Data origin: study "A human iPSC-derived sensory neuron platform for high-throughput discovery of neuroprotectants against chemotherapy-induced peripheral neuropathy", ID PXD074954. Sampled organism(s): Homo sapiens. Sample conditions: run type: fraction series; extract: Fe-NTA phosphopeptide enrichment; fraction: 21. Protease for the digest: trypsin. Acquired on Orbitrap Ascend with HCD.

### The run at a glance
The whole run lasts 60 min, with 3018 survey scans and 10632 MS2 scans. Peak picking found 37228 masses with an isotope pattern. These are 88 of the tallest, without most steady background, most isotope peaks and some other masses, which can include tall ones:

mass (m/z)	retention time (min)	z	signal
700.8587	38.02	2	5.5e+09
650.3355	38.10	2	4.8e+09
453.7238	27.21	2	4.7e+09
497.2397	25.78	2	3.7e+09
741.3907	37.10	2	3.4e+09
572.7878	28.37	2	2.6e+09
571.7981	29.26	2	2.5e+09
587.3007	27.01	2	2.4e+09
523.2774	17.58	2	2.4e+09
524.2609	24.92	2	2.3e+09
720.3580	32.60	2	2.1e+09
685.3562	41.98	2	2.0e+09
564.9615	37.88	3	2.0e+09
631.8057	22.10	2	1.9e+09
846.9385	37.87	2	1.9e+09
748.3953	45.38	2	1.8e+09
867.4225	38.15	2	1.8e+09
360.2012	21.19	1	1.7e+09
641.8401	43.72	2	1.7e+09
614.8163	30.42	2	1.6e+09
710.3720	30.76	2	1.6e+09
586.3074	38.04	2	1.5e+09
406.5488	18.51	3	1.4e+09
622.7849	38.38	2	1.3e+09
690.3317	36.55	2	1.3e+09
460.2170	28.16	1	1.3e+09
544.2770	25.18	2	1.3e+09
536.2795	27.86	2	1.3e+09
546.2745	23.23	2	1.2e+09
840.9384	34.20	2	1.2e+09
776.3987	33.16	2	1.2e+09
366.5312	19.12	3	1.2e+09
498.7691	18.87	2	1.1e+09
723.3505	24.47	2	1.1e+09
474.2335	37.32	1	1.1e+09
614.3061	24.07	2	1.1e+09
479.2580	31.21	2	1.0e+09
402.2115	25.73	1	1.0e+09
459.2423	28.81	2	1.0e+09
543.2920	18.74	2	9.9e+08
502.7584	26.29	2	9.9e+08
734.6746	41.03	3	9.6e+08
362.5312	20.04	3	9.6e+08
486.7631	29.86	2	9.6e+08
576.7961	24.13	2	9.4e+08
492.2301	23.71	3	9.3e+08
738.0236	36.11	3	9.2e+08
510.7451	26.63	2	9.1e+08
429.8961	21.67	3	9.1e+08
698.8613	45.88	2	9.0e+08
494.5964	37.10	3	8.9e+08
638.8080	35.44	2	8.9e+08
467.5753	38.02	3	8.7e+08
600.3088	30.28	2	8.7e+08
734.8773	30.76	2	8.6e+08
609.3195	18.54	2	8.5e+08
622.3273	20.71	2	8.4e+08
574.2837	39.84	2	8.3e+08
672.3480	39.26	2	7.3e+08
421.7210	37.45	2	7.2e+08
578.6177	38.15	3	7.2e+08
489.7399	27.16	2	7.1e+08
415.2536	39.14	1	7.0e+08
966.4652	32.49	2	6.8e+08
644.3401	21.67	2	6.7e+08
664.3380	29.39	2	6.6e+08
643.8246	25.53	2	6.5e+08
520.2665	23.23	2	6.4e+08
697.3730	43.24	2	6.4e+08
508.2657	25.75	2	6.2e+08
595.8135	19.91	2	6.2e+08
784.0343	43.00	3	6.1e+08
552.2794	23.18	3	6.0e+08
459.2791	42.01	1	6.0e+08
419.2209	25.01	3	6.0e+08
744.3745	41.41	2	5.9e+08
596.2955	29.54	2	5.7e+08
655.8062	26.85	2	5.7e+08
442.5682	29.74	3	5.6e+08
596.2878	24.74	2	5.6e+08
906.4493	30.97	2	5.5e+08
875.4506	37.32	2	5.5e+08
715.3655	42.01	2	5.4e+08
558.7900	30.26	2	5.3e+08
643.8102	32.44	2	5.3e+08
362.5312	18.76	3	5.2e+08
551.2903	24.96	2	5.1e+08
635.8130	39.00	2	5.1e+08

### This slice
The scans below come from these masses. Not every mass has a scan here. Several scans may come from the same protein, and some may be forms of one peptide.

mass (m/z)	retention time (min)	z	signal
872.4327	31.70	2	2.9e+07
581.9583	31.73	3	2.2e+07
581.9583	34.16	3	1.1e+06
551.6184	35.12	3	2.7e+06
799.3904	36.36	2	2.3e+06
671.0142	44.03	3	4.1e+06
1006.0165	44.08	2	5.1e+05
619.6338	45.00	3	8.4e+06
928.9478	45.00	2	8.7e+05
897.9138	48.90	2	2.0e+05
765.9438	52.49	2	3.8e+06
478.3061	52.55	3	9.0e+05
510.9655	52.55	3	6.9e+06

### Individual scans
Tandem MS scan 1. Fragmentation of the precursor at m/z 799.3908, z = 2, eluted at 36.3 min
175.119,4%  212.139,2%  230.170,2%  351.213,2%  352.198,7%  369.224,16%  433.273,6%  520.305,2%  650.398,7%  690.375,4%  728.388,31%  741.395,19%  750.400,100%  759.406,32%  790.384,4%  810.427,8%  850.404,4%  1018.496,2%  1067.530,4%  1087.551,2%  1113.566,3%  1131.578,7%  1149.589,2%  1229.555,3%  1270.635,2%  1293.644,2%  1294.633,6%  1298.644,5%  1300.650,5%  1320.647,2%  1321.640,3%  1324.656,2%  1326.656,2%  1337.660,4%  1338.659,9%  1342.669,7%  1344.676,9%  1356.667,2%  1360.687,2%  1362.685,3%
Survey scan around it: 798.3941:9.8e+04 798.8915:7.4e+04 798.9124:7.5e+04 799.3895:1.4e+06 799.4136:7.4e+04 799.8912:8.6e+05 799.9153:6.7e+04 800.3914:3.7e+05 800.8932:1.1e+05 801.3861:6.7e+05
Possible sequences:
1. (tmtpro)-QSTS(ph)C(cam)PALPPR (75%)
2. (tmtpro)-QST(ph)SC(cam)PALPPR (25%)
Same sequence; the site is what is uncertain.
From: GRB2-associated and regulator of MAPK protein 1 (GAREM1, Q9H706)
Ion assignments, taking the likeliest candidate:
175.119,4%[y1]  212.139,2%[?]  230.170,2%[?]  351.213,2%[y3-H2O]  352.198,7%[y3-NH3]  369.224,16%[y3]  433.273,6%[b1]  520.305,2%[b2]  650.398,7%[y6]  690.375,4%[b4-H3PO4]  728.388,31%[?]  741.395,19%[?]  750.400,100%[precursor-H3PO4^2+]  759.406,32%[?]  790.384,4%[precursor-H2O^2+]  810.427,8%[y7]  850.404,4%[b5-H3PO4]  1018.496,2%[b7-H3PO4]  1067.530,4%[y10-H3PO4]  1087.551,2%[?]  1113.566,3%[?]  1131.578,7%[b8-H3PO4]  1149.589,2%[?]  1229.555,3%[b8]  1270.635,2%[?]  1293.644,2%[?]  1294.633,6%[?]  1298.644,5%[?]  1300.650,5%[?]  1320.647,2%[?]  1321.640,3%[?]  1324.656,2%[?]  1326.656,2%[?]  1337.660,4%[?]  1338.659,9%[?]  1342.669,7%[?]  1344.676,9%[?]  1356.667,2%[?]  1360.687,2%[?]  1362.685,3%[?]

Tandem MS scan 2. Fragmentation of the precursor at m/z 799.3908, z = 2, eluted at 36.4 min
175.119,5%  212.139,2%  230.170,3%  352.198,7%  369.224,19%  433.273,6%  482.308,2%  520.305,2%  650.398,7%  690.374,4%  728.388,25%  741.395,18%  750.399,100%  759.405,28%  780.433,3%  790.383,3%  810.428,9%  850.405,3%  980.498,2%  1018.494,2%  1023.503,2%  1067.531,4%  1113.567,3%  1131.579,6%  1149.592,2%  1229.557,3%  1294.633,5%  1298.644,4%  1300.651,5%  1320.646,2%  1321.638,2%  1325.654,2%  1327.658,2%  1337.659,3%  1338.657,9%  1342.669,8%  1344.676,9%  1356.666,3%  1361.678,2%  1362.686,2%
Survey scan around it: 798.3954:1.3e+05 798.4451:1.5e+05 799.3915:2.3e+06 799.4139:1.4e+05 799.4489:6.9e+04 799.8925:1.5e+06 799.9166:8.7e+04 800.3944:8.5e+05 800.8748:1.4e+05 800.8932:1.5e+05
Possible sequences:
1. (tmtpro)-QSTS(ph)C(cam)PALPPR (70%)
2. (tmtpro)-QST(ph)SC(cam)PALPPR (25%)
Same sequence; the site is what is uncertain.
From: GRB2-associated and regulator of MAPK protein 1 (GAREM1, Q9H706)
Ion assignments, taking the likeliest candidate:
175.119,5%[y1]  212.139,2%[?]  230.170,3%[?]  352.198,7%[y3-NH3]  369.224,19%[y3]  433.273,6%[b1]  482.308,2%[y4]  520.305,2%[b2]  650.398,7%[y6]  690.374,4%[b4-H3PO4]  728.388,25%[?]  741.395,18%[?]  750.399,100%[precursor-H3PO4^2+]  759.405,28%[?]  780.433,3%[?]  790.383,3%[precursor-H2O^2+]  810.428,9%[y7]  850.405,3%[b5-H3PO4]  980.498,2%[y9-H3PO4]  1018.494,2%[b7-H3PO4]  1023.503,2%[?]  1067.531,4%[y10-H3PO4]  1113.567,3%[?]  1131.579,6%[b8-H3PO4]  1149.592,2%[?]  1229.557,3%[b8]  1294.633,5%[?]  1298.644,4%[?]  1300.651,5%[?]  1320.646,2%[?]  1321.638,2%[?]  1325.654,2%[?]  1327.658,2%[?]  1337.659,3%[?]  1338.657,9%[?]  1342.669,8%[?]  1344.676,9%[?]  1356.666,3%[?]  1361.678,2%[?]  1362.686,2%[?]

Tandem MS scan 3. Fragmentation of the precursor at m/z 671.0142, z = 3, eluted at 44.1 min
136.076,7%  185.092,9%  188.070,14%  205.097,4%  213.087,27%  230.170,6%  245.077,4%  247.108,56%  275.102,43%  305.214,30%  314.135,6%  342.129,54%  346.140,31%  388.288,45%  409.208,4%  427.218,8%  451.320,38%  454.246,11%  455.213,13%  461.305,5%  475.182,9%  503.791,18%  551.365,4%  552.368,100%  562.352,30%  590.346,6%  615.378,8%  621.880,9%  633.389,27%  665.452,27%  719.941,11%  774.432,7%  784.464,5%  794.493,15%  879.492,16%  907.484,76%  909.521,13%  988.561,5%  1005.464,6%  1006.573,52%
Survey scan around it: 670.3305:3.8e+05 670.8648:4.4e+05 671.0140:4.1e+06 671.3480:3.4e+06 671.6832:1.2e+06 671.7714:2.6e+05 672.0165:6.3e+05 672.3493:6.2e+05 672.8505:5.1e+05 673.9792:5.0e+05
Possible sequences:
1. (ac)-S(ph)YAEK(tmtpro)PDEITK(tmtpro) (99%)
From: Glucose-induced degradation protein 8 homolog (GID8, Q9NWU2)
Ion assignments:
136.076,7%[imm. Y]  185.092,9%[int PD-CO]  188.070,14%[?]  205.097,4%[?]  213.087,27%[int PD]  230.170,6%[?]  245.077,4%[int DE]  247.108,56%[?]  275.102,43%[b2-H3PO4]  305.214,30%[tag ion]  314.135,6%[?]  342.129,54%[int PDE]  346.140,31%[b3-H3PO4]  388.288,45%[?]  409.208,4%[?]  427.218,8%[?]  451.320,38%[y1]  454.246,11%[b5-H3PO4^2+]  455.213,13%[int PDEI]  461.305,5%[?]  475.182,9%[b4-H3PO4]  503.791,18%[y6^2+]  551.365,4%[?]  552.368,100%[y2]  562.352,30%[int EK(tmtpro)]  590.346,6%[?]  615.378,8%[int AEK(tmtpro)-H2O]  621.880,9%[?]  633.389,27%[int AEK(tmtpro)]  665.452,27%[y3]  719.941,11%[y7^2+]  774.432,7%[int EK(tmtpro)PD]  784.464,5%[y8^2+]  794.493,15%[y4]  879.492,16%[?]  907.484,76%[b5-H3PO4]  909.521,13%[y5]  988.561,5%[y6-H2O]  1005.464,6%[b5]  1006.573,52%[y6]

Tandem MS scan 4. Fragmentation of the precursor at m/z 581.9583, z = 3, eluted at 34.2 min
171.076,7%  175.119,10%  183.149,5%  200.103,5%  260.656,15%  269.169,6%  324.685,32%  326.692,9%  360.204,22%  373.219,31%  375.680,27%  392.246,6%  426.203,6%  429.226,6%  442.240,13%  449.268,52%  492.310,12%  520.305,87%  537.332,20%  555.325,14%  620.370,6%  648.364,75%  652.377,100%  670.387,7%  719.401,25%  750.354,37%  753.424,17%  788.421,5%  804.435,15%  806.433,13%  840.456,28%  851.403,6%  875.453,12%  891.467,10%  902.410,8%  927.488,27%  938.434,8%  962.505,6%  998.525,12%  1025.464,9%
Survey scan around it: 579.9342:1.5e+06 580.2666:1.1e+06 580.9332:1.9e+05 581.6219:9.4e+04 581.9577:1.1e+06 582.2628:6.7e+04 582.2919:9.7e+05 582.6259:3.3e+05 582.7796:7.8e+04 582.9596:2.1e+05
Possible sequences:
1. (tmtpro)-SGAQASSTPLS(ph)PTR (98%)
From: Prelamin-A/C (LMNA, P02545)
Ion assignments:
171.076,7%[?]  175.119,10%[y1]  183.149,5%[?]  200.103,5%[int AQ]  260.656,15%[?]  269.169,6%[?]  324.685,32%[?]  326.692,9%[y6-H3PO4^2+]  360.204,22%[?]  373.219,31%[y3]  375.680,27%[y6^2+]  392.246,6%[b1]  426.203,6%[y7^2+]  429.226,6%[?]  442.240,13%[y4-H3PO4]  449.268,52%[b2]  492.310,12%[a3]  520.305,87%[b3]  537.332,20%[?]  555.325,14%[y5-H3PO4]  620.370,6%[a4]  648.364,75%[b4]  652.377,100%[y6-H3PO4]  670.387,7%[?]  719.401,25%[b5]  750.354,37%[y6]  753.424,17%[y7-H3PO4]  788.421,5%[b6-H2O]  804.435,15%[?]  806.433,13%[b6]  840.456,28%[y8-H3PO4]  851.403,6%[y7]  875.453,12%[b7-H2O]  891.467,10%[?]  902.410,8%[?]  927.488,27%[y9-H3PO4]  938.434,8%[y8]  962.505,6%[?]  998.525,12%[y10-H3PO4]  1025.464,9%[y9]

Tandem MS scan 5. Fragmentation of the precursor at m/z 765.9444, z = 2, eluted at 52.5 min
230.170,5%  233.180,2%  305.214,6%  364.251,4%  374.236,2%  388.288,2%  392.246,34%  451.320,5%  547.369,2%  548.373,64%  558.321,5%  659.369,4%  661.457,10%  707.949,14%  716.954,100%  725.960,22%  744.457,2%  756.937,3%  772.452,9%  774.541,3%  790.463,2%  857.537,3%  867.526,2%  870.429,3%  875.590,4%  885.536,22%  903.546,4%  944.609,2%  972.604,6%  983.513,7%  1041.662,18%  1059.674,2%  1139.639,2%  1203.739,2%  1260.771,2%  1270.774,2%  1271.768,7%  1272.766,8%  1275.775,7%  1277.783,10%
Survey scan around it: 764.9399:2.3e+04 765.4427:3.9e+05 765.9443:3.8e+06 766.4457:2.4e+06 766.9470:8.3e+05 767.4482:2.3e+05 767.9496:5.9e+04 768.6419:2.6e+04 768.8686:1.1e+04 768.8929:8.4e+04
Possible sequences:
1. (tmtpro)-SPS(ph)TLLPK(tmtpro) (95%)
From: Microtubule-associated protein 4 (MAP4, P27816)
Ion assignments:
230.170,5%[?]  233.180,2%[?]  305.214,6%[tag ion]  364.251,4%[a1]  374.236,2%[?]  388.288,2%[?]  392.246,34%[b1]  451.320,5%[y1]  547.369,2%[?]  548.373,64%[y2]  558.321,5%[b3-H3PO4]  659.369,4%[b4-H3PO4]  661.457,10%[y3]  707.949,14%[?]  716.954,100%[precursor-H3PO4^2+]  725.960,22%[?]  744.457,2%[?]  756.937,3%[precursor-H2O^2+]  772.452,9%[b5-H3PO4]  774.541,3%[y4]  790.463,2%[?]  857.537,3%[?]  867.526,2%[?]  870.429,3%[b5]  875.590,4%[y5]  885.536,22%[b6-H3PO4]  903.546,4%[?]  944.609,2%[y6-H3PO4]  972.604,6%[?]  983.513,7%[b6]  1041.662,18%[y7-H3PO4]  1059.674,2%[?]  1139.639,2%[y7]  1203.739,2%[?]  1260.771,2%[?]  1270.774,2%[?]  1271.768,7%[?]  1272.766,8%[?]  1275.775,7%[?]  1277.783,10%[?]

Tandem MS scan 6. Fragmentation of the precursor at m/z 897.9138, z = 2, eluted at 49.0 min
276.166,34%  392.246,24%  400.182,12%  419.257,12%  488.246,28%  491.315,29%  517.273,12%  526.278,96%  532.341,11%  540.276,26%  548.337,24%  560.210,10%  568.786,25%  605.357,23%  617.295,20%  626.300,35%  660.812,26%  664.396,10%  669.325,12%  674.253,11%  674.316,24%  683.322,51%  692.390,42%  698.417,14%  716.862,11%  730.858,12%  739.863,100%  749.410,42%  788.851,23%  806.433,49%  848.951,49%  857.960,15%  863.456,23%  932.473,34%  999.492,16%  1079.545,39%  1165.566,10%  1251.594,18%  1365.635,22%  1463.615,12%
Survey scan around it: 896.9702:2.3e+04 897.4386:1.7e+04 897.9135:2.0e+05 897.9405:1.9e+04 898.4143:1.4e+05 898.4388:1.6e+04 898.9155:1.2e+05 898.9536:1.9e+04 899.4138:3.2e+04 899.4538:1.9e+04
Possible sequences:
1. (tmtpro)-SVGGSGGGS(ph)FGDNLVT (99%)
From: Prelamin-A/C (LMNA, P02545)
Ion assignments:
276.166,34%[?]  392.246,24%[b1]  400.182,12%[int GDNL]  419.257,12%[?]  488.246,28%[?]  491.315,29%[b2]  517.273,12%[?]  526.278,96%[?]  532.341,11%[?]  540.276,26%[?]  548.337,24%[b3]  560.210,10%[?]  568.786,25%[?]  605.357,23%[b4]  617.295,20%[?]  626.300,35%[?]  660.812,26%[?]  664.396,10%[a5]  669.325,12%[?]  674.253,11%[?]  674.316,24%[?]  683.322,51%[?]  692.390,42%[b5]  698.417,14%[?]  716.862,11%[?]  730.858,12%[?]  739.863,100%[?]  749.410,42%[b6]  788.851,23%[?]  806.433,49%[b7]  848.951,49%[?]  857.960,15%[?]  863.456,23%[b8]  932.473,34%[b9-H3PO4]  999.492,16%[?]  1079.545,39%[b10-H3PO4]  1165.566,10%[?]  1251.594,18%[b12-H3PO4]  1365.635,22%[b13-H3PO4]  1463.615,12%[b13]

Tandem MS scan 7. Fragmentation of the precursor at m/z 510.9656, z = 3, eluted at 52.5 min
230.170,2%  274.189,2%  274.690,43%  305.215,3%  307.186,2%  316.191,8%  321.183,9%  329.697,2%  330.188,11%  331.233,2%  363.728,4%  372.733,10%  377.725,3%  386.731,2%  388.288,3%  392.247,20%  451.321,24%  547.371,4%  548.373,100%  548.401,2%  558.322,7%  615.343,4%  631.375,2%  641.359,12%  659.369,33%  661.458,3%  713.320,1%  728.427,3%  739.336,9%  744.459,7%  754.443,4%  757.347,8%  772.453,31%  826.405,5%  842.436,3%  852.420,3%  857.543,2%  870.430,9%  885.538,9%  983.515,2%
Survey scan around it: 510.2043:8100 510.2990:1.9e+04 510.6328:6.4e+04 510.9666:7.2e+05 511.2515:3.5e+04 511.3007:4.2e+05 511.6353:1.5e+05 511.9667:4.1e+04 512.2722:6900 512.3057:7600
The same neutral mass as scan 5, at another charge and at about the same time. Shared peaks include scan 5's b1, b5, b6, y1, y2 and y3.
Possible sequences:
1. (tmtpro)-SPS(ph)TLLPK(tmtpro) (90%)
From: Microtubule-associated protein 4 (MAP4, P27816)
Ion assignments:
230.170,2%[?]  274.189,2%[?]  274.690,43%[y2^2+]  305.215,3%[tag ion]  307.186,2%[?]  316.191,8%[?]  321.183,9%[?]  329.697,2%[?]  330.188,11%[?]  331.233,2%[y3^2+]  363.728,4%[?]  372.733,10%[?]  377.725,3%[?]  386.731,2%[?]  388.288,3%[?]  392.247,20%[b1]  451.321,24%[y1]  547.371,4%[?]  548.373,100%[y2]  548.401,2%[?]  558.322,7%[b3-H3PO4]  615.343,4%[?]  631.375,2%[?]  641.359,12%[?]  659.369,33%[b4-H3PO4]  661.458,3%[y3]  713.320,1%[?]  728.427,3%[?]  739.336,9%[b4-H2O]  744.459,7%[?]  754.443,4%[?]  757.347,8%[b4]  772.453,31%[b5-H3PO4]  826.405,5%[?]  842.436,3%[a5]  852.420,3%[b5-H2O]  857.543,2%[?]  870.430,9%[b5]  885.538,9%[b6-H3PO4]  983.515,2%[b6]

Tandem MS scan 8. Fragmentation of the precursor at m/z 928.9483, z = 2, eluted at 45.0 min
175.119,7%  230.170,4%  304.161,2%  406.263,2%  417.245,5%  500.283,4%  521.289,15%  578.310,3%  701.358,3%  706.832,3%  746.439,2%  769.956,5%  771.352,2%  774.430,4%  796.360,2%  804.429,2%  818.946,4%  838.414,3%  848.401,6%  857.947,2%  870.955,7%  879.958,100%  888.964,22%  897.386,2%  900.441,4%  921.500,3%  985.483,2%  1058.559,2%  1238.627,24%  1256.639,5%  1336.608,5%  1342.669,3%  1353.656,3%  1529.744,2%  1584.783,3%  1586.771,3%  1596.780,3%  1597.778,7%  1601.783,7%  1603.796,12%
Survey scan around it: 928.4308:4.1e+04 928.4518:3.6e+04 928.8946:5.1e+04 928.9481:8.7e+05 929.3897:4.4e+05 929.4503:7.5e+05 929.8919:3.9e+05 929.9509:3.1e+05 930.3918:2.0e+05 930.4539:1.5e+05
Possible sequences:
1. (tmtpro)-TDGPVFHSNT(ph)LER (85%)
2. (tmtpro)-TDGPVFHS(ph)NTLER (10%)
Same sequence; the site is what is uncertain.
From: Angiomotin (AMOT, Q4VCS5)
Ion assignments, taking the likeliest candidate:
175.119,7%[y1]  230.170,4%[?]  304.161,2%[y2]  406.263,2%[b1]  417.245,5%[y3]  500.283,4%[y4-H3PO4]  521.289,15%[b2]  578.310,3%[b3]  701.358,3%[y6-H3PO4]  706.832,3%[?]  746.439,2%[a5]  769.956,5%[?]  771.352,2%[?]  774.430,4%[b5]  796.360,2%[?]  804.429,2%[?]  818.946,4%[?]  838.414,3%[y7-H3PO4]  848.401,6%[?]  857.947,2%[?]  870.955,7%[?]  879.958,100%[precursor-H3PO4^2+]  888.964,22%[?]  897.386,2%[?]  900.441,4%[?]  921.500,3%[b6]  985.483,2%[y8-H3PO4]  1058.559,2%[b7]  1238.627,24%[y11-H3PO4]  1256.639,5%[?]  1336.608,5%[y11]  1342.669,3%[b10-H3PO4]  1353.656,3%[y12-H3PO4]  1529.744,2%[?]  1584.783,3%[b12-H3PO4]  1586.771,3%[?]  1596.780,3%[?]  1597.778,7%[?]  1601.783,7%[?]  1603.796,12%[?]

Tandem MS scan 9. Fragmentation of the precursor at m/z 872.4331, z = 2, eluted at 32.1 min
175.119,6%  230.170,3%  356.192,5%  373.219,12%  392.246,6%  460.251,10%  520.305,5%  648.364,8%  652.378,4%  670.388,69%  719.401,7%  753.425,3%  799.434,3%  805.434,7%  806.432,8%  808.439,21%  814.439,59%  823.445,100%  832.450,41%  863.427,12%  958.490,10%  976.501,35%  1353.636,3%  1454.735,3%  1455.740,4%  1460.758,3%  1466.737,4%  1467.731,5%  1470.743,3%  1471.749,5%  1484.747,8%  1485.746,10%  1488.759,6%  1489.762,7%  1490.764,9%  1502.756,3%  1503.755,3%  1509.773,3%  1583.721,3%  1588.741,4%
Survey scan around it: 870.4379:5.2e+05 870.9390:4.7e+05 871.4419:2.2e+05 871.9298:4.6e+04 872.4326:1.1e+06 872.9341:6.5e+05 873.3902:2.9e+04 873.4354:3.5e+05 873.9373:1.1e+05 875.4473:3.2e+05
Same neutral mass as scan 4, in a different charge state, but 2 min earlier. A modification may sit on another residue here, which would move the fragments between the two sites. The peaks in common include scan 4's b1, b3, b4, b5, b6, y1 and y3.
Possible sequences:
1. (tmtpro)-SGAQASST(ph)PLSPTR (90%)
2. (tmtpro)-SGAQASS(ph)TPLSPTR (10%)
Same sequence; the site is what is uncertain.
From: Prelamin-A/C (LMNA, P02545)
Ion assignments, taking the likeliest candidate:
175.119,6%[y1]  230.170,3%[?]  356.192,5%[y3-NH3]  373.219,12%[y3]  392.246,6%[b1]  460.251,10%[y4]  520.305,5%[b3]  648.364,8%[b4]  652.378,4%[y6-H2O]  670.388,69%[y6]  719.401,7%[b5]  753.425,3%[y7-H3PO4]  799.434,3%[?]  805.434,7%[?]  806.432,8%[b6]  808.439,21%[?]  814.439,59%[?]  823.445,100%[precursor-H3PO4^2+]  832.450,41%[?]  863.427,12%[precursor-H2O^2+]  958.490,10%[?]  976.501,35%[b8-H3PO4]  1353.636,3%[b11-H2O]  1454.735,3%[?]  1455.740,4%[?]  1460.758,3%[?]  1466.737,4%[?]  1467.731,5%[?]  1470.743,3%[?]  1471.749,5%[?]  1484.747,8%[?]  1485.746,10%[?]  1488.759,6%[?]  1489.762,7%[?]  1490.764,9%[?]  1502.756,3%[?]  1503.755,3%[?]  1509.773,3%[?]  1583.721,3%[?]  1588.741,4%[?]

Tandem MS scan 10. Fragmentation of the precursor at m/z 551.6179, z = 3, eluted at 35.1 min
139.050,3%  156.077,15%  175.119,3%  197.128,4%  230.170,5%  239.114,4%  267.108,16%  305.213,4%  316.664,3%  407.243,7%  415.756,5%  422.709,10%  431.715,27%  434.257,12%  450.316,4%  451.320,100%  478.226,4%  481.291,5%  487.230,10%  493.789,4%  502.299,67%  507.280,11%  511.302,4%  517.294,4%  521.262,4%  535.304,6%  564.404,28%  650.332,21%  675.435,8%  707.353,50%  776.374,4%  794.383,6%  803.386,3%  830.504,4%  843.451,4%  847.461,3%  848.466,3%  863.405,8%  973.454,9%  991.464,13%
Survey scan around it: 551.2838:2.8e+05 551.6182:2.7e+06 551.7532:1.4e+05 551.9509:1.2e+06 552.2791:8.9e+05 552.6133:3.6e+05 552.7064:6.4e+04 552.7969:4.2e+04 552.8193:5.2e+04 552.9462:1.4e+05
Possible sequences:
1. (tmtpro)-ETDGSS(ph)QIK(tmtpro) (95%)
From: General transcription factor II-I (GTF2I, P78347)
Ion assignments:
139.050,3%[?]  156.077,15%[?]  175.119,3%[?]  197.128,4%[?]  230.170,5%[?]  239.114,4%[?]  267.108,16%[?]  305.213,4%[tag ion]  316.664,3%[?]  407.243,7%[?]  415.756,5%[?]  422.709,10%[?]  431.715,27%[?]  434.257,12%[b1]  450.316,4%[?]  451.320,100%[y1]  478.226,4%[?]  481.291,5%[?]  487.230,10%[?]  493.789,4%[?]  502.299,67%[?]  507.280,11%[?]  511.302,4%[?]  517.294,4%[b2-H2O]  521.262,4%[?]  535.304,6%[b2]  564.404,28%[y2]  650.332,21%[b3]  675.435,8%[y3-NH3]  707.353,50%[b4]  776.374,4%[b5-H2O]  794.383,6%[b5]  803.386,3%[?]  830.504,4%[?]  843.451,4%[?]  847.461,3%[?]  848.466,3%[?]  863.405,8%[b6-H3PO4]  973.454,9%[?]  991.464,13%[b7-H3PO4]

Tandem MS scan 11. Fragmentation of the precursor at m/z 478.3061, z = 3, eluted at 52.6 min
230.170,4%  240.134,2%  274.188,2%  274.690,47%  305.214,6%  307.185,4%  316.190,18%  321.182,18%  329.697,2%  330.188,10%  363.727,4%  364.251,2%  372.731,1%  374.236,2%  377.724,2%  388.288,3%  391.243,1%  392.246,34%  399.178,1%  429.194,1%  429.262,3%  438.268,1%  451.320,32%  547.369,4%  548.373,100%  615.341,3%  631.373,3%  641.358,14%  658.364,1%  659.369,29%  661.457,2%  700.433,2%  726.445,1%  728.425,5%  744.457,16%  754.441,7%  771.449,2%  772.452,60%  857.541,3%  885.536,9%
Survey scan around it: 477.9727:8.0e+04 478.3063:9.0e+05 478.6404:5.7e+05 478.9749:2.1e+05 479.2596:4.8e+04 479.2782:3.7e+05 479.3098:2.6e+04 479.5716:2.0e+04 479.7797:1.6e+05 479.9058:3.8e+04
Compared with scan 5, this peptide measures about 97.98 Da lighter. Shared peaks include scan 5's b1, y1, y2 and y3. Moved by the same mass: scan 5's b5 to 772.452, b6 to 885.536.
Possible sequences:
1. (tmtpro)-SPS(-h2o)TLLPK(tmtpro) (60%)
2. (tmtpro)-SPST(-h2o)LLPK(tmtpro) (25%)
3. something unlisted (15%)
Same sequence; the site is what is uncertain.
From: Microtubule-associated protein 4 (MAP4, P27816)
Ion assignments, taking the likeliest candidate:
230.170,4%[?]  240.134,2%[?]  274.188,2%[?]  274.690,47%[y2^2+]  305.214,6%[tag ion]  307.185,4%[?]  316.190,18%[?]  321.182,18%[?]  329.697,2%[?]  330.188,10%[?]  363.727,4%[?]  364.251,2%[a1]  372.731,1%[?]  374.236,2%[?]  377.724,2%[?]  388.288,3%[?]  391.243,1%[?]  392.246,34%[b1]  399.178,1%[?]  429.194,1%[?]  429.262,3%[?]  438.268,1%[?]  451.320,32%[y1]  547.369,4%[?]  548.373,100%[y2]  615.341,3%[?]  631.373,3%[a4]  641.358,14%[b4-H2O]  658.364,1%[?]  659.369,29%[b4]  661.457,2%[y3]  700.433,2%[?]  726.445,1%[?]  728.425,5%[?]  744.457,16%[a5]  754.441,7%[b5-H2O]  771.449,2%[?]  772.452,60%[b5]  857.541,3%[a6]  885.536,9%[b6]

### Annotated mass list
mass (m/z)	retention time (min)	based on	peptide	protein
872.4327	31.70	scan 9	(tmtpro)-SGAQASST(ph)PLSPTR (site uncertain)	LMNA
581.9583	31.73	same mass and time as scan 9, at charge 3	(tmtpro)-SGAQASST(ph)PLSPTR (site uncertain)	LMNA
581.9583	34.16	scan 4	(tmtpro)-SGAQASSTPLS(ph)PTR	LMNA
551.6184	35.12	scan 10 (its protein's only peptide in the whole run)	(tmtpro)-ETDGSS(ph)QIK(tmtpro)	GTF2I (rests on one peptide)
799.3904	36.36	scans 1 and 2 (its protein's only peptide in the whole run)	(tmtpro)-QSTS(ph)C(cam)PALPPR (site uncertain)	GAREM1 (rests on one peptide)
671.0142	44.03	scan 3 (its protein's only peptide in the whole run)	(ac)-S(ph)YAEK(tmtpro)PDEITK(tmtpro)	GID8 (rests on one peptide)
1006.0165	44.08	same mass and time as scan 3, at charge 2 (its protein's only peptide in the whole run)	(ac)-S(ph)YAEK(tmtpro)PDEITK(tmtpro)	GID8 (rests on one peptide)
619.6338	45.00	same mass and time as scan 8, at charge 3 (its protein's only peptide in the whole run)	(tmtpro)-TDGPVFHSNT(ph)LER (site uncertain)	AMOT (rests on one peptide)
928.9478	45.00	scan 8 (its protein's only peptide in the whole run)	(tmtpro)-TDGPVFHSNT(ph)LER (site uncertain)	AMOT (rests on one peptide)
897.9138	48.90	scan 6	(tmtpro)-SVGGSGGGS(ph)FGDNLVT	LMNA
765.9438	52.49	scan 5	(tmtpro)-SPS(ph)TLLPK(tmtpro)	MAP4
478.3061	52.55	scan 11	(tmtpro)-SPS(-h2o)TLLPK(tmtpro) (site uncertain)	MAP4
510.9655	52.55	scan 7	(tmtpro)-SPS(ph)TLLPK(tmtpro)	MAP4

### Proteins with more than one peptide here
- Scans 4, 6 and 9: 2 peptides of Prelamin-A/C (LMNA, P02545). These scans cover residues 12-25 and 628-643 of its 664 residues.